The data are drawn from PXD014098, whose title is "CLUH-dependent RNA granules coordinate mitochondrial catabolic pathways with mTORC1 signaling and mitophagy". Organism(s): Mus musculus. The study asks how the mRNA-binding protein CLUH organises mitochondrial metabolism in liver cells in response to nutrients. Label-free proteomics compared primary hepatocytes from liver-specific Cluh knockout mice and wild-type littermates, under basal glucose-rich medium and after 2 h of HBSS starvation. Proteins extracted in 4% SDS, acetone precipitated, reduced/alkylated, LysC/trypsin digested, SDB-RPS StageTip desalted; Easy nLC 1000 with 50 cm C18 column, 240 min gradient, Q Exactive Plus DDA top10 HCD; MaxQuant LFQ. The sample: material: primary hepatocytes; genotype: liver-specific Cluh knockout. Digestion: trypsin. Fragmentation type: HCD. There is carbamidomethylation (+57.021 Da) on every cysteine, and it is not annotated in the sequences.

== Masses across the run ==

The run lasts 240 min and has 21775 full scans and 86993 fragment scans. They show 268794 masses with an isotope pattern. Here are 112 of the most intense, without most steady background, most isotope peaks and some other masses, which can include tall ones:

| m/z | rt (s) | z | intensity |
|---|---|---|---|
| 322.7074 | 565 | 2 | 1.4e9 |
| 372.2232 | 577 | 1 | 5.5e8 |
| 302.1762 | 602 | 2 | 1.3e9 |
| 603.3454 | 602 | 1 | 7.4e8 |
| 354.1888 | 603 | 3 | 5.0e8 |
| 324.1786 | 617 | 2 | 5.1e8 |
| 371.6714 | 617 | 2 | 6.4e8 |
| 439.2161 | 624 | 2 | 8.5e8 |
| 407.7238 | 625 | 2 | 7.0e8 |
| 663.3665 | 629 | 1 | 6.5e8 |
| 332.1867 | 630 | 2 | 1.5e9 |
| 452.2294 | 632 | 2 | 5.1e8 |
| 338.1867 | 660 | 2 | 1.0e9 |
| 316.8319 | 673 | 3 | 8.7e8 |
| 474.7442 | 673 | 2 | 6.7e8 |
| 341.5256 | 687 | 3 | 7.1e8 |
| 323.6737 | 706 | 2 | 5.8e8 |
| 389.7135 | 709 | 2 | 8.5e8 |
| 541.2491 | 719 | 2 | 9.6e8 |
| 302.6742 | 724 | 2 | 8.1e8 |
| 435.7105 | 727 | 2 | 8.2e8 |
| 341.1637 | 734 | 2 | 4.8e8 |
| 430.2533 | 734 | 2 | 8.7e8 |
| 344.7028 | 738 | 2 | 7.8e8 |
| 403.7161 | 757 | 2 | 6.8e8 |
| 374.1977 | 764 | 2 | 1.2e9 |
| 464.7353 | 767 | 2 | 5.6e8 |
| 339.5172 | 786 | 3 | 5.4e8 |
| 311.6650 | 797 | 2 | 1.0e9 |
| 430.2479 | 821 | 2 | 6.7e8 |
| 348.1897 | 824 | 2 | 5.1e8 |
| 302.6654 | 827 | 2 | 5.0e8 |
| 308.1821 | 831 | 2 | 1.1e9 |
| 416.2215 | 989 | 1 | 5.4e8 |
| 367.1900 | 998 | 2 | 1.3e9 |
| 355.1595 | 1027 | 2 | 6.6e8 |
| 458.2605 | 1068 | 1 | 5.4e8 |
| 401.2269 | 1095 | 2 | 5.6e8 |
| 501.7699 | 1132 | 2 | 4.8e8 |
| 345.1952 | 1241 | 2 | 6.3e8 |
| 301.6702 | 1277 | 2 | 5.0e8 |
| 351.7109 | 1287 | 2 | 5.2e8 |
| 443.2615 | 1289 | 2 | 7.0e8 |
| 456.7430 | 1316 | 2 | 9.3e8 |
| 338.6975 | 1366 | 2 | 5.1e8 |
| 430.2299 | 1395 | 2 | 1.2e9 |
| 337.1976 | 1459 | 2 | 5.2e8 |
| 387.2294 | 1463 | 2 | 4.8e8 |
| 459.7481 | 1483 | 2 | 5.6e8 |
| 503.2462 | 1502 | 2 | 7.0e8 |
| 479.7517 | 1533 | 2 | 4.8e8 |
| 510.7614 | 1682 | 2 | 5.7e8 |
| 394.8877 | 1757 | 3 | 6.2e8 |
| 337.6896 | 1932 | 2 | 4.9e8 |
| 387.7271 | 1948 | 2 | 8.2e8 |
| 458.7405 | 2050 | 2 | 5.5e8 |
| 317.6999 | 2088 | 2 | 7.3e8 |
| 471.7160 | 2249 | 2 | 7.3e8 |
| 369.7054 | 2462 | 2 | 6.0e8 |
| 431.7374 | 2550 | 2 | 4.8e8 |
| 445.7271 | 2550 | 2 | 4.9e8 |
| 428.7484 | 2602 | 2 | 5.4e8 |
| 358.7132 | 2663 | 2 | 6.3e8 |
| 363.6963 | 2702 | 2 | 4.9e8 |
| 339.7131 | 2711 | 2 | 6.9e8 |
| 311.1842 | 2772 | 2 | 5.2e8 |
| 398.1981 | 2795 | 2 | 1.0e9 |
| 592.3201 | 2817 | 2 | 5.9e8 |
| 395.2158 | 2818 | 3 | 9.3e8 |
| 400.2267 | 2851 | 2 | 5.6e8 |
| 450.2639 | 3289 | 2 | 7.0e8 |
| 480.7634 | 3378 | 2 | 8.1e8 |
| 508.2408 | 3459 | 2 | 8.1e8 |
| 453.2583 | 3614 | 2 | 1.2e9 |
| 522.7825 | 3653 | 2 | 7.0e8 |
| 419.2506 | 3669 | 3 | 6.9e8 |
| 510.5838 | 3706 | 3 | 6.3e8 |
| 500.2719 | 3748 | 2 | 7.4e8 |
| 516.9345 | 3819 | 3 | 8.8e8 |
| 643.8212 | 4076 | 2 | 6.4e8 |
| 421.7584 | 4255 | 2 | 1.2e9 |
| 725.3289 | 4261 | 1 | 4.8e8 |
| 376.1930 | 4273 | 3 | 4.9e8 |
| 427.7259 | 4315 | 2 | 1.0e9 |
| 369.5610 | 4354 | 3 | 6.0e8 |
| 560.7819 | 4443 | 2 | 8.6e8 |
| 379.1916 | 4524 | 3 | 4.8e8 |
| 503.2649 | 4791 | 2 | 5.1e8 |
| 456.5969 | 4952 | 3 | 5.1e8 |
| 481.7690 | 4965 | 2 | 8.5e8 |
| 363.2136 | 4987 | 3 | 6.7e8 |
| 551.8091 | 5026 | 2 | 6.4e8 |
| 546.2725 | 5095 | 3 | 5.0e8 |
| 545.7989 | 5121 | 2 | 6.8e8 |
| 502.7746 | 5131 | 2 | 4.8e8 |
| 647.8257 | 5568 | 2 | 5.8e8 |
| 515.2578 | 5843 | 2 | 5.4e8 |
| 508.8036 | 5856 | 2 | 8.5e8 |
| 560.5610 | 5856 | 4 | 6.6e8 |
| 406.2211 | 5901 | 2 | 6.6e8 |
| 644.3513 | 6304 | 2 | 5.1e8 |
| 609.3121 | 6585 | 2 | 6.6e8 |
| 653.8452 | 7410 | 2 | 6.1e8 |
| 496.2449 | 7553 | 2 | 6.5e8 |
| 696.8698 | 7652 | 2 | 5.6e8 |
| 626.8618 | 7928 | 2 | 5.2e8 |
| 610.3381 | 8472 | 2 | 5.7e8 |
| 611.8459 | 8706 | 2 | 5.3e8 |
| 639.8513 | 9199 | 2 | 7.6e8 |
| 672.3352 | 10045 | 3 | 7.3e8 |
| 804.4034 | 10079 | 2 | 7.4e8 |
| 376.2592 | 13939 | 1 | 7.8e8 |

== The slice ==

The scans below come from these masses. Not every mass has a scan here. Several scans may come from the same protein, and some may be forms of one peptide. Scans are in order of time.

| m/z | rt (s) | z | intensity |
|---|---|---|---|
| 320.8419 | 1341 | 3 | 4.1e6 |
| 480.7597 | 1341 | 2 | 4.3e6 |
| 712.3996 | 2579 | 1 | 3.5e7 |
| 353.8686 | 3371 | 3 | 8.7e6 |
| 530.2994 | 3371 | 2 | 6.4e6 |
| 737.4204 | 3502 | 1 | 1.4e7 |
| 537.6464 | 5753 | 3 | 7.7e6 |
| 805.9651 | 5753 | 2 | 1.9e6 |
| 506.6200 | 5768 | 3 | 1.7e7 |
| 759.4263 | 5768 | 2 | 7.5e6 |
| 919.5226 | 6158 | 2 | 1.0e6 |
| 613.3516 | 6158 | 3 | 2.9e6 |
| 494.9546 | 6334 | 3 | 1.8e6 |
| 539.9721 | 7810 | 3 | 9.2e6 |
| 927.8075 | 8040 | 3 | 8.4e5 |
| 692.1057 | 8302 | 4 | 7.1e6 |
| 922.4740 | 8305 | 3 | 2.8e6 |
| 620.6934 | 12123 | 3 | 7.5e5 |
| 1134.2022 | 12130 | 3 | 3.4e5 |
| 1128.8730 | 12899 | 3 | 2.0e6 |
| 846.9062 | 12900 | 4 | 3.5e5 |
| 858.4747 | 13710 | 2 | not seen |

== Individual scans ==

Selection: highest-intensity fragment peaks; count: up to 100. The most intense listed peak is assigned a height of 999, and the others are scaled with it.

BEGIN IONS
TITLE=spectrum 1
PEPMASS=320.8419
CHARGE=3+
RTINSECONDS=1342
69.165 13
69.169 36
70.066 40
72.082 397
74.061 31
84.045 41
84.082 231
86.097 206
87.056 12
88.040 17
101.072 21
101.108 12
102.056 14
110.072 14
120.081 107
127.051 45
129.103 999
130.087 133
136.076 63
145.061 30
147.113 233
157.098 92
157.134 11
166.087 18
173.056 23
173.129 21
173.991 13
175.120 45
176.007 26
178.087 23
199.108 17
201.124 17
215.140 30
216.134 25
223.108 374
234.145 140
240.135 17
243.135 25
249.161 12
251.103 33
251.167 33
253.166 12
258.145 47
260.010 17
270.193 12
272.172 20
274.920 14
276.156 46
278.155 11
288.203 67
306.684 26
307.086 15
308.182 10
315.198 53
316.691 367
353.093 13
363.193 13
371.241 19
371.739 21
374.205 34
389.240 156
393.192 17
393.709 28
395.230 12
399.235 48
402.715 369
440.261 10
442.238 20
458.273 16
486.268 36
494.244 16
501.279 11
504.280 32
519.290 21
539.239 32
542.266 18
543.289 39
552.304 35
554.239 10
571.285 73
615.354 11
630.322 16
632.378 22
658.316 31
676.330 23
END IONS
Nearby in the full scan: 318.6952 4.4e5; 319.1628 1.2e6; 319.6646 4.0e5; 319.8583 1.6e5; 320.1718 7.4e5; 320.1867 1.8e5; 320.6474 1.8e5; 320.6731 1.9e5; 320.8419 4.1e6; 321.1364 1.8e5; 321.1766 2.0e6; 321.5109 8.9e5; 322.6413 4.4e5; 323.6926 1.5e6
Top candidate: GVGDLRESK [99%]
Protein: Serine and arginine-rich splicing factor 11 (Srsf11, E9Q6E5)
Ion assignments:
72.082  immonium V
74.061  y1++
84.045  immonium E-H2O
84.082  immonium K-NH3
86.097  immonium L/I
88.040  immonium D
101.108  immonium K
102.056  immonium E
129.103  a2
130.087  y1-NH3
145.061  int(GD-CO)
147.113  y1
157.098  b2
173.056  int(GD)
216.134  y2-H2O
234.145  y2
270.193  int(LR)
316.691  y5++
374.205  y6++
393.709  y7-H2O++
399.235  int(LRE)
402.715  y7++
486.268  int(LRES)
501.279  y4-H2O
519.290  y4
615.354  y5-NH3
632.378  y5

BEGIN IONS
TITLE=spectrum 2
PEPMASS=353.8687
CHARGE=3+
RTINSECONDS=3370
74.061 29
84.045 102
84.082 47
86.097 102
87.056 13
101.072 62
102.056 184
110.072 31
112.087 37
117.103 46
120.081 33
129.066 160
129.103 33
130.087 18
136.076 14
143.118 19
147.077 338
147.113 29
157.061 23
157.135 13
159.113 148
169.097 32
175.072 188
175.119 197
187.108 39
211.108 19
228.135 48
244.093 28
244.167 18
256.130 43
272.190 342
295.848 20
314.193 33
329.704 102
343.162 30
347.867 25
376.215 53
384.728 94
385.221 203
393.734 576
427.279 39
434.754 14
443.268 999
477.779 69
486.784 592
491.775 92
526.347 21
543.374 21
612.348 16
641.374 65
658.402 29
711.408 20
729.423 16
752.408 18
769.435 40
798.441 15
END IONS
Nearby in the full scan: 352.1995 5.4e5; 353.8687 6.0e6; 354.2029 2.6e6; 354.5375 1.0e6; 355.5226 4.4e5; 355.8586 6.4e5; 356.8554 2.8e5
Top candidate: SSVQDVLRR [99%]
Protein: Aminomethyltransferase, mitochondrial (Amt, Q8CFA2)
Ion assignments:
84.045  immonium Q-NH3
86.097  immonium L/I
101.072  immonium Q
112.087  immonium R-NH3
147.077  a2
157.061  b2-H2O
159.113  int(SV-CO)
169.097  int(SV-H2O)
175.072  b2
175.119  y1
187.108  int(SV)
228.135  int(VQ)
244.093  int(QD)
256.130  b3-H2O
272.190  y4++
295.848  y7+++
314.193  y2-NH3
329.704  y5++
343.162  int(VQD)
347.867  parent-H2O+++
384.728  y6-H2O++
385.221  y6-NH3++
393.734  y6++
427.279  y3-NH3
434.754  y7-NH3++
443.268  y7++
477.779  y8-H2O++
486.784  y8++
526.347  y4-NH3
543.374  y4
641.374  y5-NH3
658.402  y5
769.435  y6-NH3

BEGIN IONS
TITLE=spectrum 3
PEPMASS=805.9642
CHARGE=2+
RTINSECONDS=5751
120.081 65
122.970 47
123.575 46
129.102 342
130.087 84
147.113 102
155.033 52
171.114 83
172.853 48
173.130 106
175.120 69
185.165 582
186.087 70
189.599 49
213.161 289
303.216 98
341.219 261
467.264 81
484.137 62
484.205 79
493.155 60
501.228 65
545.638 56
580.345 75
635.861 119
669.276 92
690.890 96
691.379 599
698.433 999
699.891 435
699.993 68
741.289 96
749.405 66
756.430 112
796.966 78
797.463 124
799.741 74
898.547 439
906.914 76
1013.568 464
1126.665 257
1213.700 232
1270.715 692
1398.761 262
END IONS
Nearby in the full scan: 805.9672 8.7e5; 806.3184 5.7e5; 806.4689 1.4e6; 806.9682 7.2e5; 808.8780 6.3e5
Top candidate: VIQGSLDSLPQAVRK [99%]
Protein: Phosphoenolpyruvate carboxykinase, cytosolic [GTP] (Pck1, Q9Z2V4)
Ion assignments:
129.102  y1-H2O
130.087  y1-NH3
147.113  y1
171.114  int(AV)
185.165  a2
186.087  int(QG)
213.161  b2
303.216  y2
341.219  b3
467.264  b5-H2O
580.345  b6-H2O
635.861  y12++
690.890  y13-H2O++
691.379  y13-NH3++
698.433  y6
699.891  y13++
756.430  y14++
796.966  parent-H2O++
797.463  parent-NH3++
898.547  y8
1013.568  y9
1126.665  y10
1213.700  y11
1270.715  y12
1398.761  y13

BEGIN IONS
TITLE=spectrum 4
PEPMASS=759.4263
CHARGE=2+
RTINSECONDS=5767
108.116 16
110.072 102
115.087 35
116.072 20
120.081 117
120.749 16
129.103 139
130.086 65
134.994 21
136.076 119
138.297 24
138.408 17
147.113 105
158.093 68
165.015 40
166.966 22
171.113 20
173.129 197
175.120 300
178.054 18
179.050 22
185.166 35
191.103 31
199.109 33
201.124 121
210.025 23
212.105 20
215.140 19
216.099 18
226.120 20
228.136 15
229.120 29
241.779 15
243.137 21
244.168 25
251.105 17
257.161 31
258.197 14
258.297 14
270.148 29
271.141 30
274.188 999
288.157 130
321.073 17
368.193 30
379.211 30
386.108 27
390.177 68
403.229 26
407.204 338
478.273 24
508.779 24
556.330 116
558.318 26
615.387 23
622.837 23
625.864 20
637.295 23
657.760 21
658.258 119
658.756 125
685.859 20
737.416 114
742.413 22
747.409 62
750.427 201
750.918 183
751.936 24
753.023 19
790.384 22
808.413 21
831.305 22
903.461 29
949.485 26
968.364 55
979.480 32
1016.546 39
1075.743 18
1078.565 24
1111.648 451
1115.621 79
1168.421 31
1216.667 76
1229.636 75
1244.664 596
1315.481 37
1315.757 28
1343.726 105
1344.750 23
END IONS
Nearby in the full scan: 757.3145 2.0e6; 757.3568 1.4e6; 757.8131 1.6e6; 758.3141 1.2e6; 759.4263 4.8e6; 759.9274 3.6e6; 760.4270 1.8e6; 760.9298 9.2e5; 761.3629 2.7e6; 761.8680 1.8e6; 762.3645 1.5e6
Top candidate: YSRPGTQLLVEVR [99%]
Protein: Aminomethyltransferase, mitochondrial (Amt, Q8CFA2)
Ion assignments:
136.076  immonium Y
158.093  y1-NH3
175.120  y1
201.124  int(VE-CO)
229.120  int(VE)
251.105  b2
257.161  y2-NH3
274.188  y2
379.211  a3
390.177  b3-NH3
403.229  y3
407.204  b3
508.779  b9++
556.330  y10++
558.318  b10++
615.387  y5
622.837  b11++
625.864  y11-NH3++
750.427  parent-H2O++
750.918  parent-NH3++
790.384  b7
903.461  b8
1016.546  b9
1111.648  y10
1115.621  b10
1216.667  a11
1244.664  b11
1343.726  b12

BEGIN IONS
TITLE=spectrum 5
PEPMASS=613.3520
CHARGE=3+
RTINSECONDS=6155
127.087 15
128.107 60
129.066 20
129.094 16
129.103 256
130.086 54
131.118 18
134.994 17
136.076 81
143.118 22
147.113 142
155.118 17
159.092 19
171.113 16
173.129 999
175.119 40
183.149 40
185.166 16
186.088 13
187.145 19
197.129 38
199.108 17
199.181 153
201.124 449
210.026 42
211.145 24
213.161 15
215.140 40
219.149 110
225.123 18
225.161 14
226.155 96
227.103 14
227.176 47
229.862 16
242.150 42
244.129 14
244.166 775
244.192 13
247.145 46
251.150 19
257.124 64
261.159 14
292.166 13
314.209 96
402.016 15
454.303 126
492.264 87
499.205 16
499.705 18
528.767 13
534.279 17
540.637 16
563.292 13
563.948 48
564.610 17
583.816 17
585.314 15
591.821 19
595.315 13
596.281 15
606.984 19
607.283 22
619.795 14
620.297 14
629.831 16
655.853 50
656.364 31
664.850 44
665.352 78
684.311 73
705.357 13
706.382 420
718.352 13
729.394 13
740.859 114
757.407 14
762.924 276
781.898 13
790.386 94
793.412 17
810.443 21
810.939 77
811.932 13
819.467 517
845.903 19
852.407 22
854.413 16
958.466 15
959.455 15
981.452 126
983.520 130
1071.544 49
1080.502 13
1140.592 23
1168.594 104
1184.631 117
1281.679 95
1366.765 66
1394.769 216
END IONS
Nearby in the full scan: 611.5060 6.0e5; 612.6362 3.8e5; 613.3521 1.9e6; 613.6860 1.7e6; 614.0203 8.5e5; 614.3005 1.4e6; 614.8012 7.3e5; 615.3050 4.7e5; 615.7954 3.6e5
Top candidate: TVIITQEQRDTVPIPK [99%]
Protein: Phosphoenolpyruvate carboxykinase, cytosolic [GTP] (Pck1, Q9Z2V4)
Ion assignments:
129.103  y1-H2O
130.086  y1-NH3
147.113  y1
173.129  a2
183.149  int(PI-CO)
185.166  int(VI-CO)
187.145  int(IT-CO)
197.129  int(VP)
199.181  int(II-CO)
201.124  b2
211.145  int(PI)
213.161  int(VI)
215.140  int(IT)
226.155  y2-H2O
227.176  int(II)
244.166  y2
314.209  b3
454.303  y4
583.816  b10-H2O++
655.853  y11++
706.382  y12++
762.924  y13++
819.467  y14++
1184.631  b10

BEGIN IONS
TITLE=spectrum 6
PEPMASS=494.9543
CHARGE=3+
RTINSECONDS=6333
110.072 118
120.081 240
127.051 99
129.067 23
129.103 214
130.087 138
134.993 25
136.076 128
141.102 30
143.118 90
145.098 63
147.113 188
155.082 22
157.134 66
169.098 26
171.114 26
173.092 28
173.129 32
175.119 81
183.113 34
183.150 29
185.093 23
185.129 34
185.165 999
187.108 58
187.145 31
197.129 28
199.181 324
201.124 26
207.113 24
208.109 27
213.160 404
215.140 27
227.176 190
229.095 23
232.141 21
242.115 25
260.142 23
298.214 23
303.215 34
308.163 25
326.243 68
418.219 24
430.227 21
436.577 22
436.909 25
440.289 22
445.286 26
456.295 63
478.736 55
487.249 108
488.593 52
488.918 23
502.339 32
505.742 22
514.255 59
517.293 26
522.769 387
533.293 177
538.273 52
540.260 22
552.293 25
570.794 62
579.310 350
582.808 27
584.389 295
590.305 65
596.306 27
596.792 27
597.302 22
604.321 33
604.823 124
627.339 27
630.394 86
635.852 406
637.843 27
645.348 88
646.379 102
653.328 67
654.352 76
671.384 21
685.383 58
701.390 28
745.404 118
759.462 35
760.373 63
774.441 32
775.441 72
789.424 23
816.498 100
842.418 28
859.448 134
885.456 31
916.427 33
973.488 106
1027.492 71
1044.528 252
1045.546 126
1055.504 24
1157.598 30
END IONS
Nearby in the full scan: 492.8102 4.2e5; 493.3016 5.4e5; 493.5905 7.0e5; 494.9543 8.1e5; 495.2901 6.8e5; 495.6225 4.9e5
Top candidate: LVILANN[Deamidated]CPALRK [95%]
Protein: Large ribosomal subunit protein eL30 (Rpl30, P62889)
Ion assignments:
129.103  y1-H2O
130.087  y1-NH3
141.102  int(PA-CO)
147.113  y1
157.134  int(LA-CO)
169.098  int(PA)
185.129  int(LA)
185.165  a2
199.181  int(IL-CO)
213.160  b2
227.176  int(IL)
298.214  int(ILA)
303.215  y2
326.243  b3
430.227  y7++
478.736  y8-NH3++
487.249  y8++
514.255  y9-NH3++
522.769  y9++
570.794  y10-NH3++
579.310  y10++
584.389  y5
627.339  y11-NH3++
635.852  y11++
685.383  y12++
842.418  y7-NH3
859.448  y7
973.488  y8
1027.492  y9-NH3
1044.528  y9

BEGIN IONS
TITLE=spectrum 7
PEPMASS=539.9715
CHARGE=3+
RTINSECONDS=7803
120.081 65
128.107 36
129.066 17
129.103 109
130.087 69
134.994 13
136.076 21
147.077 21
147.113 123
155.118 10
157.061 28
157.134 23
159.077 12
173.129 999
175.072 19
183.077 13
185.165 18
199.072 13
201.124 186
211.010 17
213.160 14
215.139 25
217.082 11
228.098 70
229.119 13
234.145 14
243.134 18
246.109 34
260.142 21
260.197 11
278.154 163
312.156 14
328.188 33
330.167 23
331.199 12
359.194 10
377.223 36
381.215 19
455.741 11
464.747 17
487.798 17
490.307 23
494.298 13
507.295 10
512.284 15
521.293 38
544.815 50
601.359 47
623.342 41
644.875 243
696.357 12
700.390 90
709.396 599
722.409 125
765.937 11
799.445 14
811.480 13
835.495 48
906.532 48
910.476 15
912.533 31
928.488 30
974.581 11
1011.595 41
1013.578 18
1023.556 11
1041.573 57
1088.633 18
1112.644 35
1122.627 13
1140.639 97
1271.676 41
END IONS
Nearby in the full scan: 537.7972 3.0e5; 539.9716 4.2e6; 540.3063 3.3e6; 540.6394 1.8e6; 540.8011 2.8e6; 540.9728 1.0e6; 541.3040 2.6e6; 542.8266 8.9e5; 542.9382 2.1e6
Top candidate: SLESINSRLQLVMK [99%]
Protein: Large ribosomal subunit protein eL30 (Rpl30, P62889)
Ion assignments:
129.103  y1-H2O
130.087  y1-NH3
147.113  y1
173.129  a2
185.165  int(LV-CO)
199.072  int(ES-H2O)
201.124  b2
213.160  int(LV)
215.139  int(LE-CO)
217.082  int(ES)
243.134  int(LE)
260.142  y2-H2O
278.154  y2
312.156  b3-H2O
330.167  b3
377.223  y3
487.798  y8++
490.307  y4
544.815  y9++
601.359  y10++
644.875  y11++
700.390  y12-H2O++
709.396  y12++
765.937  y13++
974.581  y8
1088.633  y9
Apparently also in the isolation window: SSAIVEIFSK, 2+, precursor 540.80. Ions: b2 175.072, y2 234.145, b3 246.109, b4 359.194, y3 381.215, y4 494.298, y5 623.342, y6 722.409, y7 835.495, y8 906.532

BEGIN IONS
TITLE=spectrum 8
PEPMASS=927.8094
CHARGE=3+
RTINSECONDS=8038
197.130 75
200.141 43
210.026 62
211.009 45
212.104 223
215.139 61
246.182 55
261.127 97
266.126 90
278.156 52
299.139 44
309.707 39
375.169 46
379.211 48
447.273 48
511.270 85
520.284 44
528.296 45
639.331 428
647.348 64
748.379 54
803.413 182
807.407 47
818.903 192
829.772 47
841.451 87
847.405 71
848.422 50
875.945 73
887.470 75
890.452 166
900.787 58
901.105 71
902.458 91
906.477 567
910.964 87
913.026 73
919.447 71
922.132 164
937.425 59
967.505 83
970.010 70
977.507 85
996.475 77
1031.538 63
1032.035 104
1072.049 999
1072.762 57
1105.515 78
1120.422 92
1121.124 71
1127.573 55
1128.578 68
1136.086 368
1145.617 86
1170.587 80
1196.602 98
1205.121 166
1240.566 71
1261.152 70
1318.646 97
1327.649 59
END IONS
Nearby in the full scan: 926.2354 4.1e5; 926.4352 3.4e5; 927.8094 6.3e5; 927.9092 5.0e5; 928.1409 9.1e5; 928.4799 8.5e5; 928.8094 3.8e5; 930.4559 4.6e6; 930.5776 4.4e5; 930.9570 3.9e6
Top candidate: IM[Oxidation]IHQPSGGARGQATDIAIQAEEIMK [90%]
Protein: ATP-dependent Clp protease proteolytic subunit, mitochondrial (Clpp, O88696)
Ion assignments:
197.130  b2-CH4SO
261.127  b2
266.126  int(HQ)
278.156  y2
299.139  int(PSGG)
379.211  int(IHQ)
447.273  b4-CH4SO
511.270  b4
520.284  y4
639.331  b5
803.413  y23+++
818.903  b16++
848.422  y7
887.470  y16++
902.458  b18-NH3++
906.477  parent-CH4SO+++
910.964  b18++
919.447  b9-H2O
922.132  parent-NH3+++
967.505  b19++
1031.538  b20++
1032.035  b20++ iso1
1072.049  y21++
1127.573  y22-NH3++
1136.086  y22++
1145.617  y10
1261.152  y24++

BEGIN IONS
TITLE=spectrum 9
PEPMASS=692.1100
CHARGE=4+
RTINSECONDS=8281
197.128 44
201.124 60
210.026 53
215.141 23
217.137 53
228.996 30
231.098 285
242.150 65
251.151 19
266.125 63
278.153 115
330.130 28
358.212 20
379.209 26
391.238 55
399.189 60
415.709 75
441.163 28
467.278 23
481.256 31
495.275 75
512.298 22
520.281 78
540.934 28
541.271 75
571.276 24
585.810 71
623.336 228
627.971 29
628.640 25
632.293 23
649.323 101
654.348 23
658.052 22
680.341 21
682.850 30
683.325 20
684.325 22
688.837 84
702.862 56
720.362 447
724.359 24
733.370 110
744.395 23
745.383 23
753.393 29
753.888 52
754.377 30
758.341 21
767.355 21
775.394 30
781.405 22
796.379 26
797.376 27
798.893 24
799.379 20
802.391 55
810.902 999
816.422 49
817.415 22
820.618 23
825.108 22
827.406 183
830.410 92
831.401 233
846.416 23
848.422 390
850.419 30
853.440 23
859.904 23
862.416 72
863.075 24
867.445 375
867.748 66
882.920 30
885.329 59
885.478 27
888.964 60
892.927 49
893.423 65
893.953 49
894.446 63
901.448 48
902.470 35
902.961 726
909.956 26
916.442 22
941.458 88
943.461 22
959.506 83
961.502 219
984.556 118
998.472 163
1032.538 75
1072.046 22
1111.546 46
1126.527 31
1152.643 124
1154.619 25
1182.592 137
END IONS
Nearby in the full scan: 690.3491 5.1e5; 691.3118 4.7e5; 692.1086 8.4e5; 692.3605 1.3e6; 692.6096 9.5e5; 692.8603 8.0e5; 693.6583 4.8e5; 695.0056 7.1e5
Against scan 8, the neutral mass is about 16.00 Da lighter. Shared peaks include that scan's y2, y4, y7 and y21++. Shifted by that mass, divided by the ion's charge: scan 8's b4 to 495.275, b5 to 623.336, b16++ to 810.902, b18++ to 902.961, b19++ to 959.506.
Top candidate: IMIHQPSGGARGQATDIAIQAEEIMK [99%]
Protein: ATP-dependent Clp protease proteolytic subunit, mitochondrial (Clpp, O88696)
Ion assignments:
217.137  a2
242.150  int(IQ)
251.151  int(IH)
266.125  int(HQ)
278.153  y2
330.130  int(AEE)
358.212  b3
379.209  int(IHQ)
391.238  y3
415.709  y7-H2O++
467.278  a4
481.256  y8++
495.275  b4
520.281  y4
540.934  b16+++
623.336  b5
632.293  y5-NH3
649.323  y5
702.862  b14++
720.362  y6
753.393  b15++
753.888  b15++ iso1
802.391  b16-NH3++
810.902  b16++
830.410  y7-H2O
831.401  y7-NH3
848.422  y7
867.445  b17++
893.953  b18-H2O++
894.446  b18-NH3++
902.961  b18++
959.506  b19++
961.502  y8
1032.538  y9
1072.046  y21++

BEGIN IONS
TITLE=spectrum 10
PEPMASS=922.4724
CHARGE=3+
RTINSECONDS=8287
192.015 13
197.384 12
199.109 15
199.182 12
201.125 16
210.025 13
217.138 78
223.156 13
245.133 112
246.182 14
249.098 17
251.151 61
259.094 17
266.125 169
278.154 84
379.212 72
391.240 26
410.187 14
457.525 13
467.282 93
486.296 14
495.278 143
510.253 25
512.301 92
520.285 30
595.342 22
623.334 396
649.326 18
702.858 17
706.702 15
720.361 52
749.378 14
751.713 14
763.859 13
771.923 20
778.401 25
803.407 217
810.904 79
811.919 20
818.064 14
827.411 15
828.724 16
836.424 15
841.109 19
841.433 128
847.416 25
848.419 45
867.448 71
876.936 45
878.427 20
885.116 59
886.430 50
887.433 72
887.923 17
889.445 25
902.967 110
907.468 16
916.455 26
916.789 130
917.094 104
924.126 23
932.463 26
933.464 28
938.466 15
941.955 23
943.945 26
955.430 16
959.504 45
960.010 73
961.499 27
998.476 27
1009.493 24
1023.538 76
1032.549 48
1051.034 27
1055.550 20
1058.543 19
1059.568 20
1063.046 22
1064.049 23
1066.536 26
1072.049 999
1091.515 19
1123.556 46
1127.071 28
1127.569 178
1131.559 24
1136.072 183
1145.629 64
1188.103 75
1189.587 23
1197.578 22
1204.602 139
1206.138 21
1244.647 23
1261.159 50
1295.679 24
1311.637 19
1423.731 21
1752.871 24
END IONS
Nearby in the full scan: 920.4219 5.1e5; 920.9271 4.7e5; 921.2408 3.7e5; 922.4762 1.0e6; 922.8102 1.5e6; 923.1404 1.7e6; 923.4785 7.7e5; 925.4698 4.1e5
Same neutral mass as scan 9, at another charge and at about the same time. Recurring here: that scan's y3, y4, y5, y6, y7, y8, y9 and y21++.
Top candidate: IMIHQPSGGARGQATDIAIQAEEIMK [99%]
Protein: ATP-dependent Clp protease proteolytic subunit, mitochondrial (Clpp, O88696)
Ion assignments:
217.138  a2
223.156  int(IH-CO)
245.133  b2
251.151  int(IH)
259.094  int(EE)
266.125  int(HQ)
278.154  y2
379.212  int(IHQ)
391.240  y3
467.282  a4
495.278  b4
510.253  int(MIHQ)
520.285  y4
595.342  a5
623.334  b5
649.326  y5
702.858  b14++
720.361  y6
803.407  y23+++
810.904  b16++
841.109  y24+++
847.416  b8-NH3
848.419  y7
867.448  b17++
902.967  b18++
916.455  parent-H2O+++
916.789  parent-NH3+++
959.504  b19++
960.010  b19++ iso1
961.499  y8
1023.538  b20++
1032.549  y9
1063.046  y21-H2O++
1072.049  y21++
1123.556  b22++
1127.071  y22-H2O++
1127.569  y22-NH3++
1131.559  b11-NH3
1136.072  y22++
1145.629  y10
1188.103  b23++
1204.602  y23++
1244.647  b24++
1261.159  y24++

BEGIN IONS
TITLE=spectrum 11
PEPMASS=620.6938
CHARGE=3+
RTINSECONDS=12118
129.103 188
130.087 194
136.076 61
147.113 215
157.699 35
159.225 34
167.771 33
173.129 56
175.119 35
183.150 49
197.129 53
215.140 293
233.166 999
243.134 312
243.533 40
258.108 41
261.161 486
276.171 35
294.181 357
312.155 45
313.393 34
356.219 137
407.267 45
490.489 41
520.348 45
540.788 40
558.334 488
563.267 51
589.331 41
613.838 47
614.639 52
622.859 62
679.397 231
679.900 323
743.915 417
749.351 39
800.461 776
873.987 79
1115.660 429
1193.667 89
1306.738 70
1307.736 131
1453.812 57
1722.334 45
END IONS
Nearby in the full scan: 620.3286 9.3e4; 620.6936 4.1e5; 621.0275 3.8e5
Top candidate: LFLELEPQVRDIIFK [99%]
Protein: COP9 signalosome complex subunit 1 (Gps1, Q99LD4)
Ion assignments:
129.103  y1-H2O
130.087  y1-NH3
147.113  y1
215.140  int(LE-CO)
233.166  a2
243.134  int(LE)
261.161  b2
276.171  y2-H2O
294.181  y2
356.219  int(LEL)
407.267  y3
520.348  y4
558.334  y9++
622.859  y10++
679.397  y11++
679.900  y11++ iso1
743.915  y12++
800.461  y13++
873.987  y14++
1115.660  y9
1453.812  b12

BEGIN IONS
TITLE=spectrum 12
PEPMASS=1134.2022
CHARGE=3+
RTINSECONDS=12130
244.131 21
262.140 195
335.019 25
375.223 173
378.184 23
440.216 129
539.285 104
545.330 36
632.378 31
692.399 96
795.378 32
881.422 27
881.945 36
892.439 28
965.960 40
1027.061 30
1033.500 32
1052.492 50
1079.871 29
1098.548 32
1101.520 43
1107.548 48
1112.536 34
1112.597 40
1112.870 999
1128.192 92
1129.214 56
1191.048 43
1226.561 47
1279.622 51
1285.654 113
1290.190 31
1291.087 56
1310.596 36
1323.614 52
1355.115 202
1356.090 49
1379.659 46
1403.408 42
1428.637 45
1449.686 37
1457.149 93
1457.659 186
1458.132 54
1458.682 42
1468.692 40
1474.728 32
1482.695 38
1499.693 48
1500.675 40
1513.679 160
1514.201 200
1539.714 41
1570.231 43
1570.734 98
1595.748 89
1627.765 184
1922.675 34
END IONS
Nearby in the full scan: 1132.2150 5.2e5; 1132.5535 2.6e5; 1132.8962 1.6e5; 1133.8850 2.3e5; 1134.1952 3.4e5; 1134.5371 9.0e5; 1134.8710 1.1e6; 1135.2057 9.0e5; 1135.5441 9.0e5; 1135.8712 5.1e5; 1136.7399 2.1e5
Top candidate: [Gln->pyro-Glu]-QSLQVIESAMERDRYM[Oxidation]SPMEAQEFGILDK [45%]; else [Gln->pyro-Glu]-QSLQVIESAMERDRYMSPM[Oxidation]EAQEFGILDK [40%]; else something else [15%]
Localization is not certain.
Protein: ATP-dependent Clp protease proteolytic subunit, mitochondrial (Clpp, O88696)
Ion assignments, assuming the first:
244.131  y2-H2O
262.140  y2
375.223  y3
440.216  b4
539.285  b5
545.330  y5
692.399  y6
965.960  y16++
1101.520  y18++
1112.870  parent-CH4SO+++
1128.192  parent-H2O+++
1191.048  b20++
1226.561  b21++
1310.596  y22++
1355.115  b23++
1428.637  b24++
1457.149  b25++
1457.659  b25++ iso1
1513.679  b26++
1570.231  b27++
1570.734  b27++ iso1
1627.765  b28++

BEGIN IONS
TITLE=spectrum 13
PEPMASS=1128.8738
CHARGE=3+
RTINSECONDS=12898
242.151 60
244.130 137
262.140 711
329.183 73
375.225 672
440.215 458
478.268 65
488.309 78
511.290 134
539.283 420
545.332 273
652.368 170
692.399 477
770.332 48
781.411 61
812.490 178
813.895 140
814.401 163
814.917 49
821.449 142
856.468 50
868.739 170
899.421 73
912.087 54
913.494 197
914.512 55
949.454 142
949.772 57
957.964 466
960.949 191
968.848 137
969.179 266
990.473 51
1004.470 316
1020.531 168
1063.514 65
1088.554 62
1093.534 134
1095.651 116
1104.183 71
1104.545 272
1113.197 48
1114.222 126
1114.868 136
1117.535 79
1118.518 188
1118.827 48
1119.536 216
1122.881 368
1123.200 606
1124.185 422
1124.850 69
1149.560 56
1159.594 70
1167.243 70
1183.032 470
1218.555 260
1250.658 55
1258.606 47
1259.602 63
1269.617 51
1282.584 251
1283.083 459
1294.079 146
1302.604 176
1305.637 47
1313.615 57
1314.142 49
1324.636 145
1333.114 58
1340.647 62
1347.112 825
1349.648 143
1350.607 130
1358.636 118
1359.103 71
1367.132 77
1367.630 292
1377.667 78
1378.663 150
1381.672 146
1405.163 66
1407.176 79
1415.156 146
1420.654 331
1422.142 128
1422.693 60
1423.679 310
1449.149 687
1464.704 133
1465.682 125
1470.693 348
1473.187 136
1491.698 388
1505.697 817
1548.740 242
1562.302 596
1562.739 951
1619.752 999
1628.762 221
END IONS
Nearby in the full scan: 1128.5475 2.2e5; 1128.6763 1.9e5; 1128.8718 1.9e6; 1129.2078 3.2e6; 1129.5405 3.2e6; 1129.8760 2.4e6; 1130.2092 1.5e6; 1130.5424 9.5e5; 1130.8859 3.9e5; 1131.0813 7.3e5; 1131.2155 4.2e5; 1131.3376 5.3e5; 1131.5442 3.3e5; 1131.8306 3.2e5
Top candidate: [Gln->pyro-Glu]-QSLQVIESAMERDRYMSPMEAQEFGILDK [99%]
Protein: ATP-dependent Clp protease proteolytic subunit, mitochondrial (Clpp, O88696)
Ion assignments:
242.151  int(LQ)
244.130  y2-H2O
262.140  y2
329.183  int(SLQ)
375.225  y3
440.215  b4
488.309  y4
511.290  a5
539.283  b5
545.332  y5
652.368  b6
692.399  y6
781.411  b7
813.895  b14++
814.401  b14++ iso1
821.449  y7
949.454  y16-NH3++
957.964  y16++
960.949  b16++
1004.470  b17++
1020.531  y9
1093.534  y18++
1118.518  b19++
1122.881  parent-H2O+++
1123.200  parent-NH3+++
1183.032  b20++
1218.555  b21++
1282.584  b22++
1283.083  b22++ iso1
1294.079  y22-NH3++
1302.604  y22++
1347.112  b23++
1367.132  y23++
1377.667  y12
1415.156  y24-NH3++
1420.654  b24++
1423.679  y24++
1449.149  b25++
1464.704  y13
1470.693  b13
1473.187  y25++
1505.697  b26++
1619.752  b28++
1628.762  y28-NH3++

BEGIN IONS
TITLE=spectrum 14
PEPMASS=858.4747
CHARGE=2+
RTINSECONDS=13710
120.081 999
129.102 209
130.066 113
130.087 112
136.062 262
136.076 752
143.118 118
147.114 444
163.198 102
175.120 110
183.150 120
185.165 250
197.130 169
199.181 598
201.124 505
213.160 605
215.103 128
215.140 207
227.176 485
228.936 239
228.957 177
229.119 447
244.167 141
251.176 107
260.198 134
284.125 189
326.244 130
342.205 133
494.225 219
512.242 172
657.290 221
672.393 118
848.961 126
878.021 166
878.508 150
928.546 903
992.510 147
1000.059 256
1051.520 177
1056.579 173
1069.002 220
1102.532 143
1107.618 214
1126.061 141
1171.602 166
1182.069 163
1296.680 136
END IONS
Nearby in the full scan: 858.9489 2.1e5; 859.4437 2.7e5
Top candidate: unknown

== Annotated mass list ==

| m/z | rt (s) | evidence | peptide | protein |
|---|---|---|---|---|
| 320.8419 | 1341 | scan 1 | GVGDLRESK | Srsf11 |
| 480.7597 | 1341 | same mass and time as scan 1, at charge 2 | GVGDLRESK | Srsf11 |
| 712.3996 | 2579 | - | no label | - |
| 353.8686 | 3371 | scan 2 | SSVQDVLRR | Amt |
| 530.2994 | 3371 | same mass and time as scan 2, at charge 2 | SSVQDVLRR | Amt |
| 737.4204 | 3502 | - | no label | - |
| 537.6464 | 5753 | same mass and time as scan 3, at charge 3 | VIQGSLDSLPQAVRK | Pck1 |
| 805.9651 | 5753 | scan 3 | VIQGSLDSLPQAVRK | Pck1 |
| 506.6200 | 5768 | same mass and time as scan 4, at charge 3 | YSRPGTQLLVEVR | Amt |
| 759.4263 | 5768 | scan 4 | YSRPGTQLLVEVR | Amt |
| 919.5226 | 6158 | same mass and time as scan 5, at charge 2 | TVIITQEQRDTVPIPK | Pck1 |
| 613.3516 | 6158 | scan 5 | TVIITQEQRDTVPIPK | Pck1 |
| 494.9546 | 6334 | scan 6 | LVILANN[Deamidated]CPALRK | Rpl30 |
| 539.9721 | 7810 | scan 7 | SLESINSRLQLVMK | Rpl30 |
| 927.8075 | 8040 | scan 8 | IM[Oxidation]IHQPSGGARGQATDIAIQAEEIMK | Clpp |
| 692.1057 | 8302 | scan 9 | IMIHQPSGGARGQATDIAIQAEEIMK | Clpp |
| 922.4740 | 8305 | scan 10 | IMIHQPSGGARGQATDIAIQAEEIMK | Clpp |
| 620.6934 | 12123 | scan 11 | LFLELEPQVRDIIFK | Gps1 |
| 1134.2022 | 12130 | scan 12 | [Gln->pyro-Glu]-QSLQVIESAMERDRYM[Oxidation]SPMEAQEFGILDK (site uncertain) | Clpp |
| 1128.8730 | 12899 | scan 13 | [Gln->pyro-Glu]-QSLQVIESAMERDRYMSPMEAQEFGILDK | Clpp |
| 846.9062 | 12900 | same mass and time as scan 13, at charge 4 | [Gln->pyro-Glu]-QSLQVIESAMERDRYMSPMEAQEFGILDK | Clpp |
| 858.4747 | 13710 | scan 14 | no label | - |

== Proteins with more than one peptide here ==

- Scans 2 and 4: 2 peptides of Aminomethyltransferase, mitochondrial (Amt, Q8CFA2). These scans cover residues 27-35 and 369-381 of its 403 residues.
- Scans 3 and 5: 2 peptides of Phosphoenolpyruvate carboxykinase, cytosolic [GTP] (Pck1, Q9Z2V4). These scans cover residues 15-29 and 92-107 of its 622 residues.
- Scans 6 and 7: 2 peptides of Large ribosomal subunit protein eL30 (Rpl30, P62889). These scans cover residues 10-23 and 45-57 of its 115 residues.
- Scans 8, 9, 10, 12 and 13: 2 peptides of ATP-dependent Clp protease proteolytic subunit, mitochondrial (Clpp, O88696). These scans cover residues 171-196 and 211-239 of its 272 residues.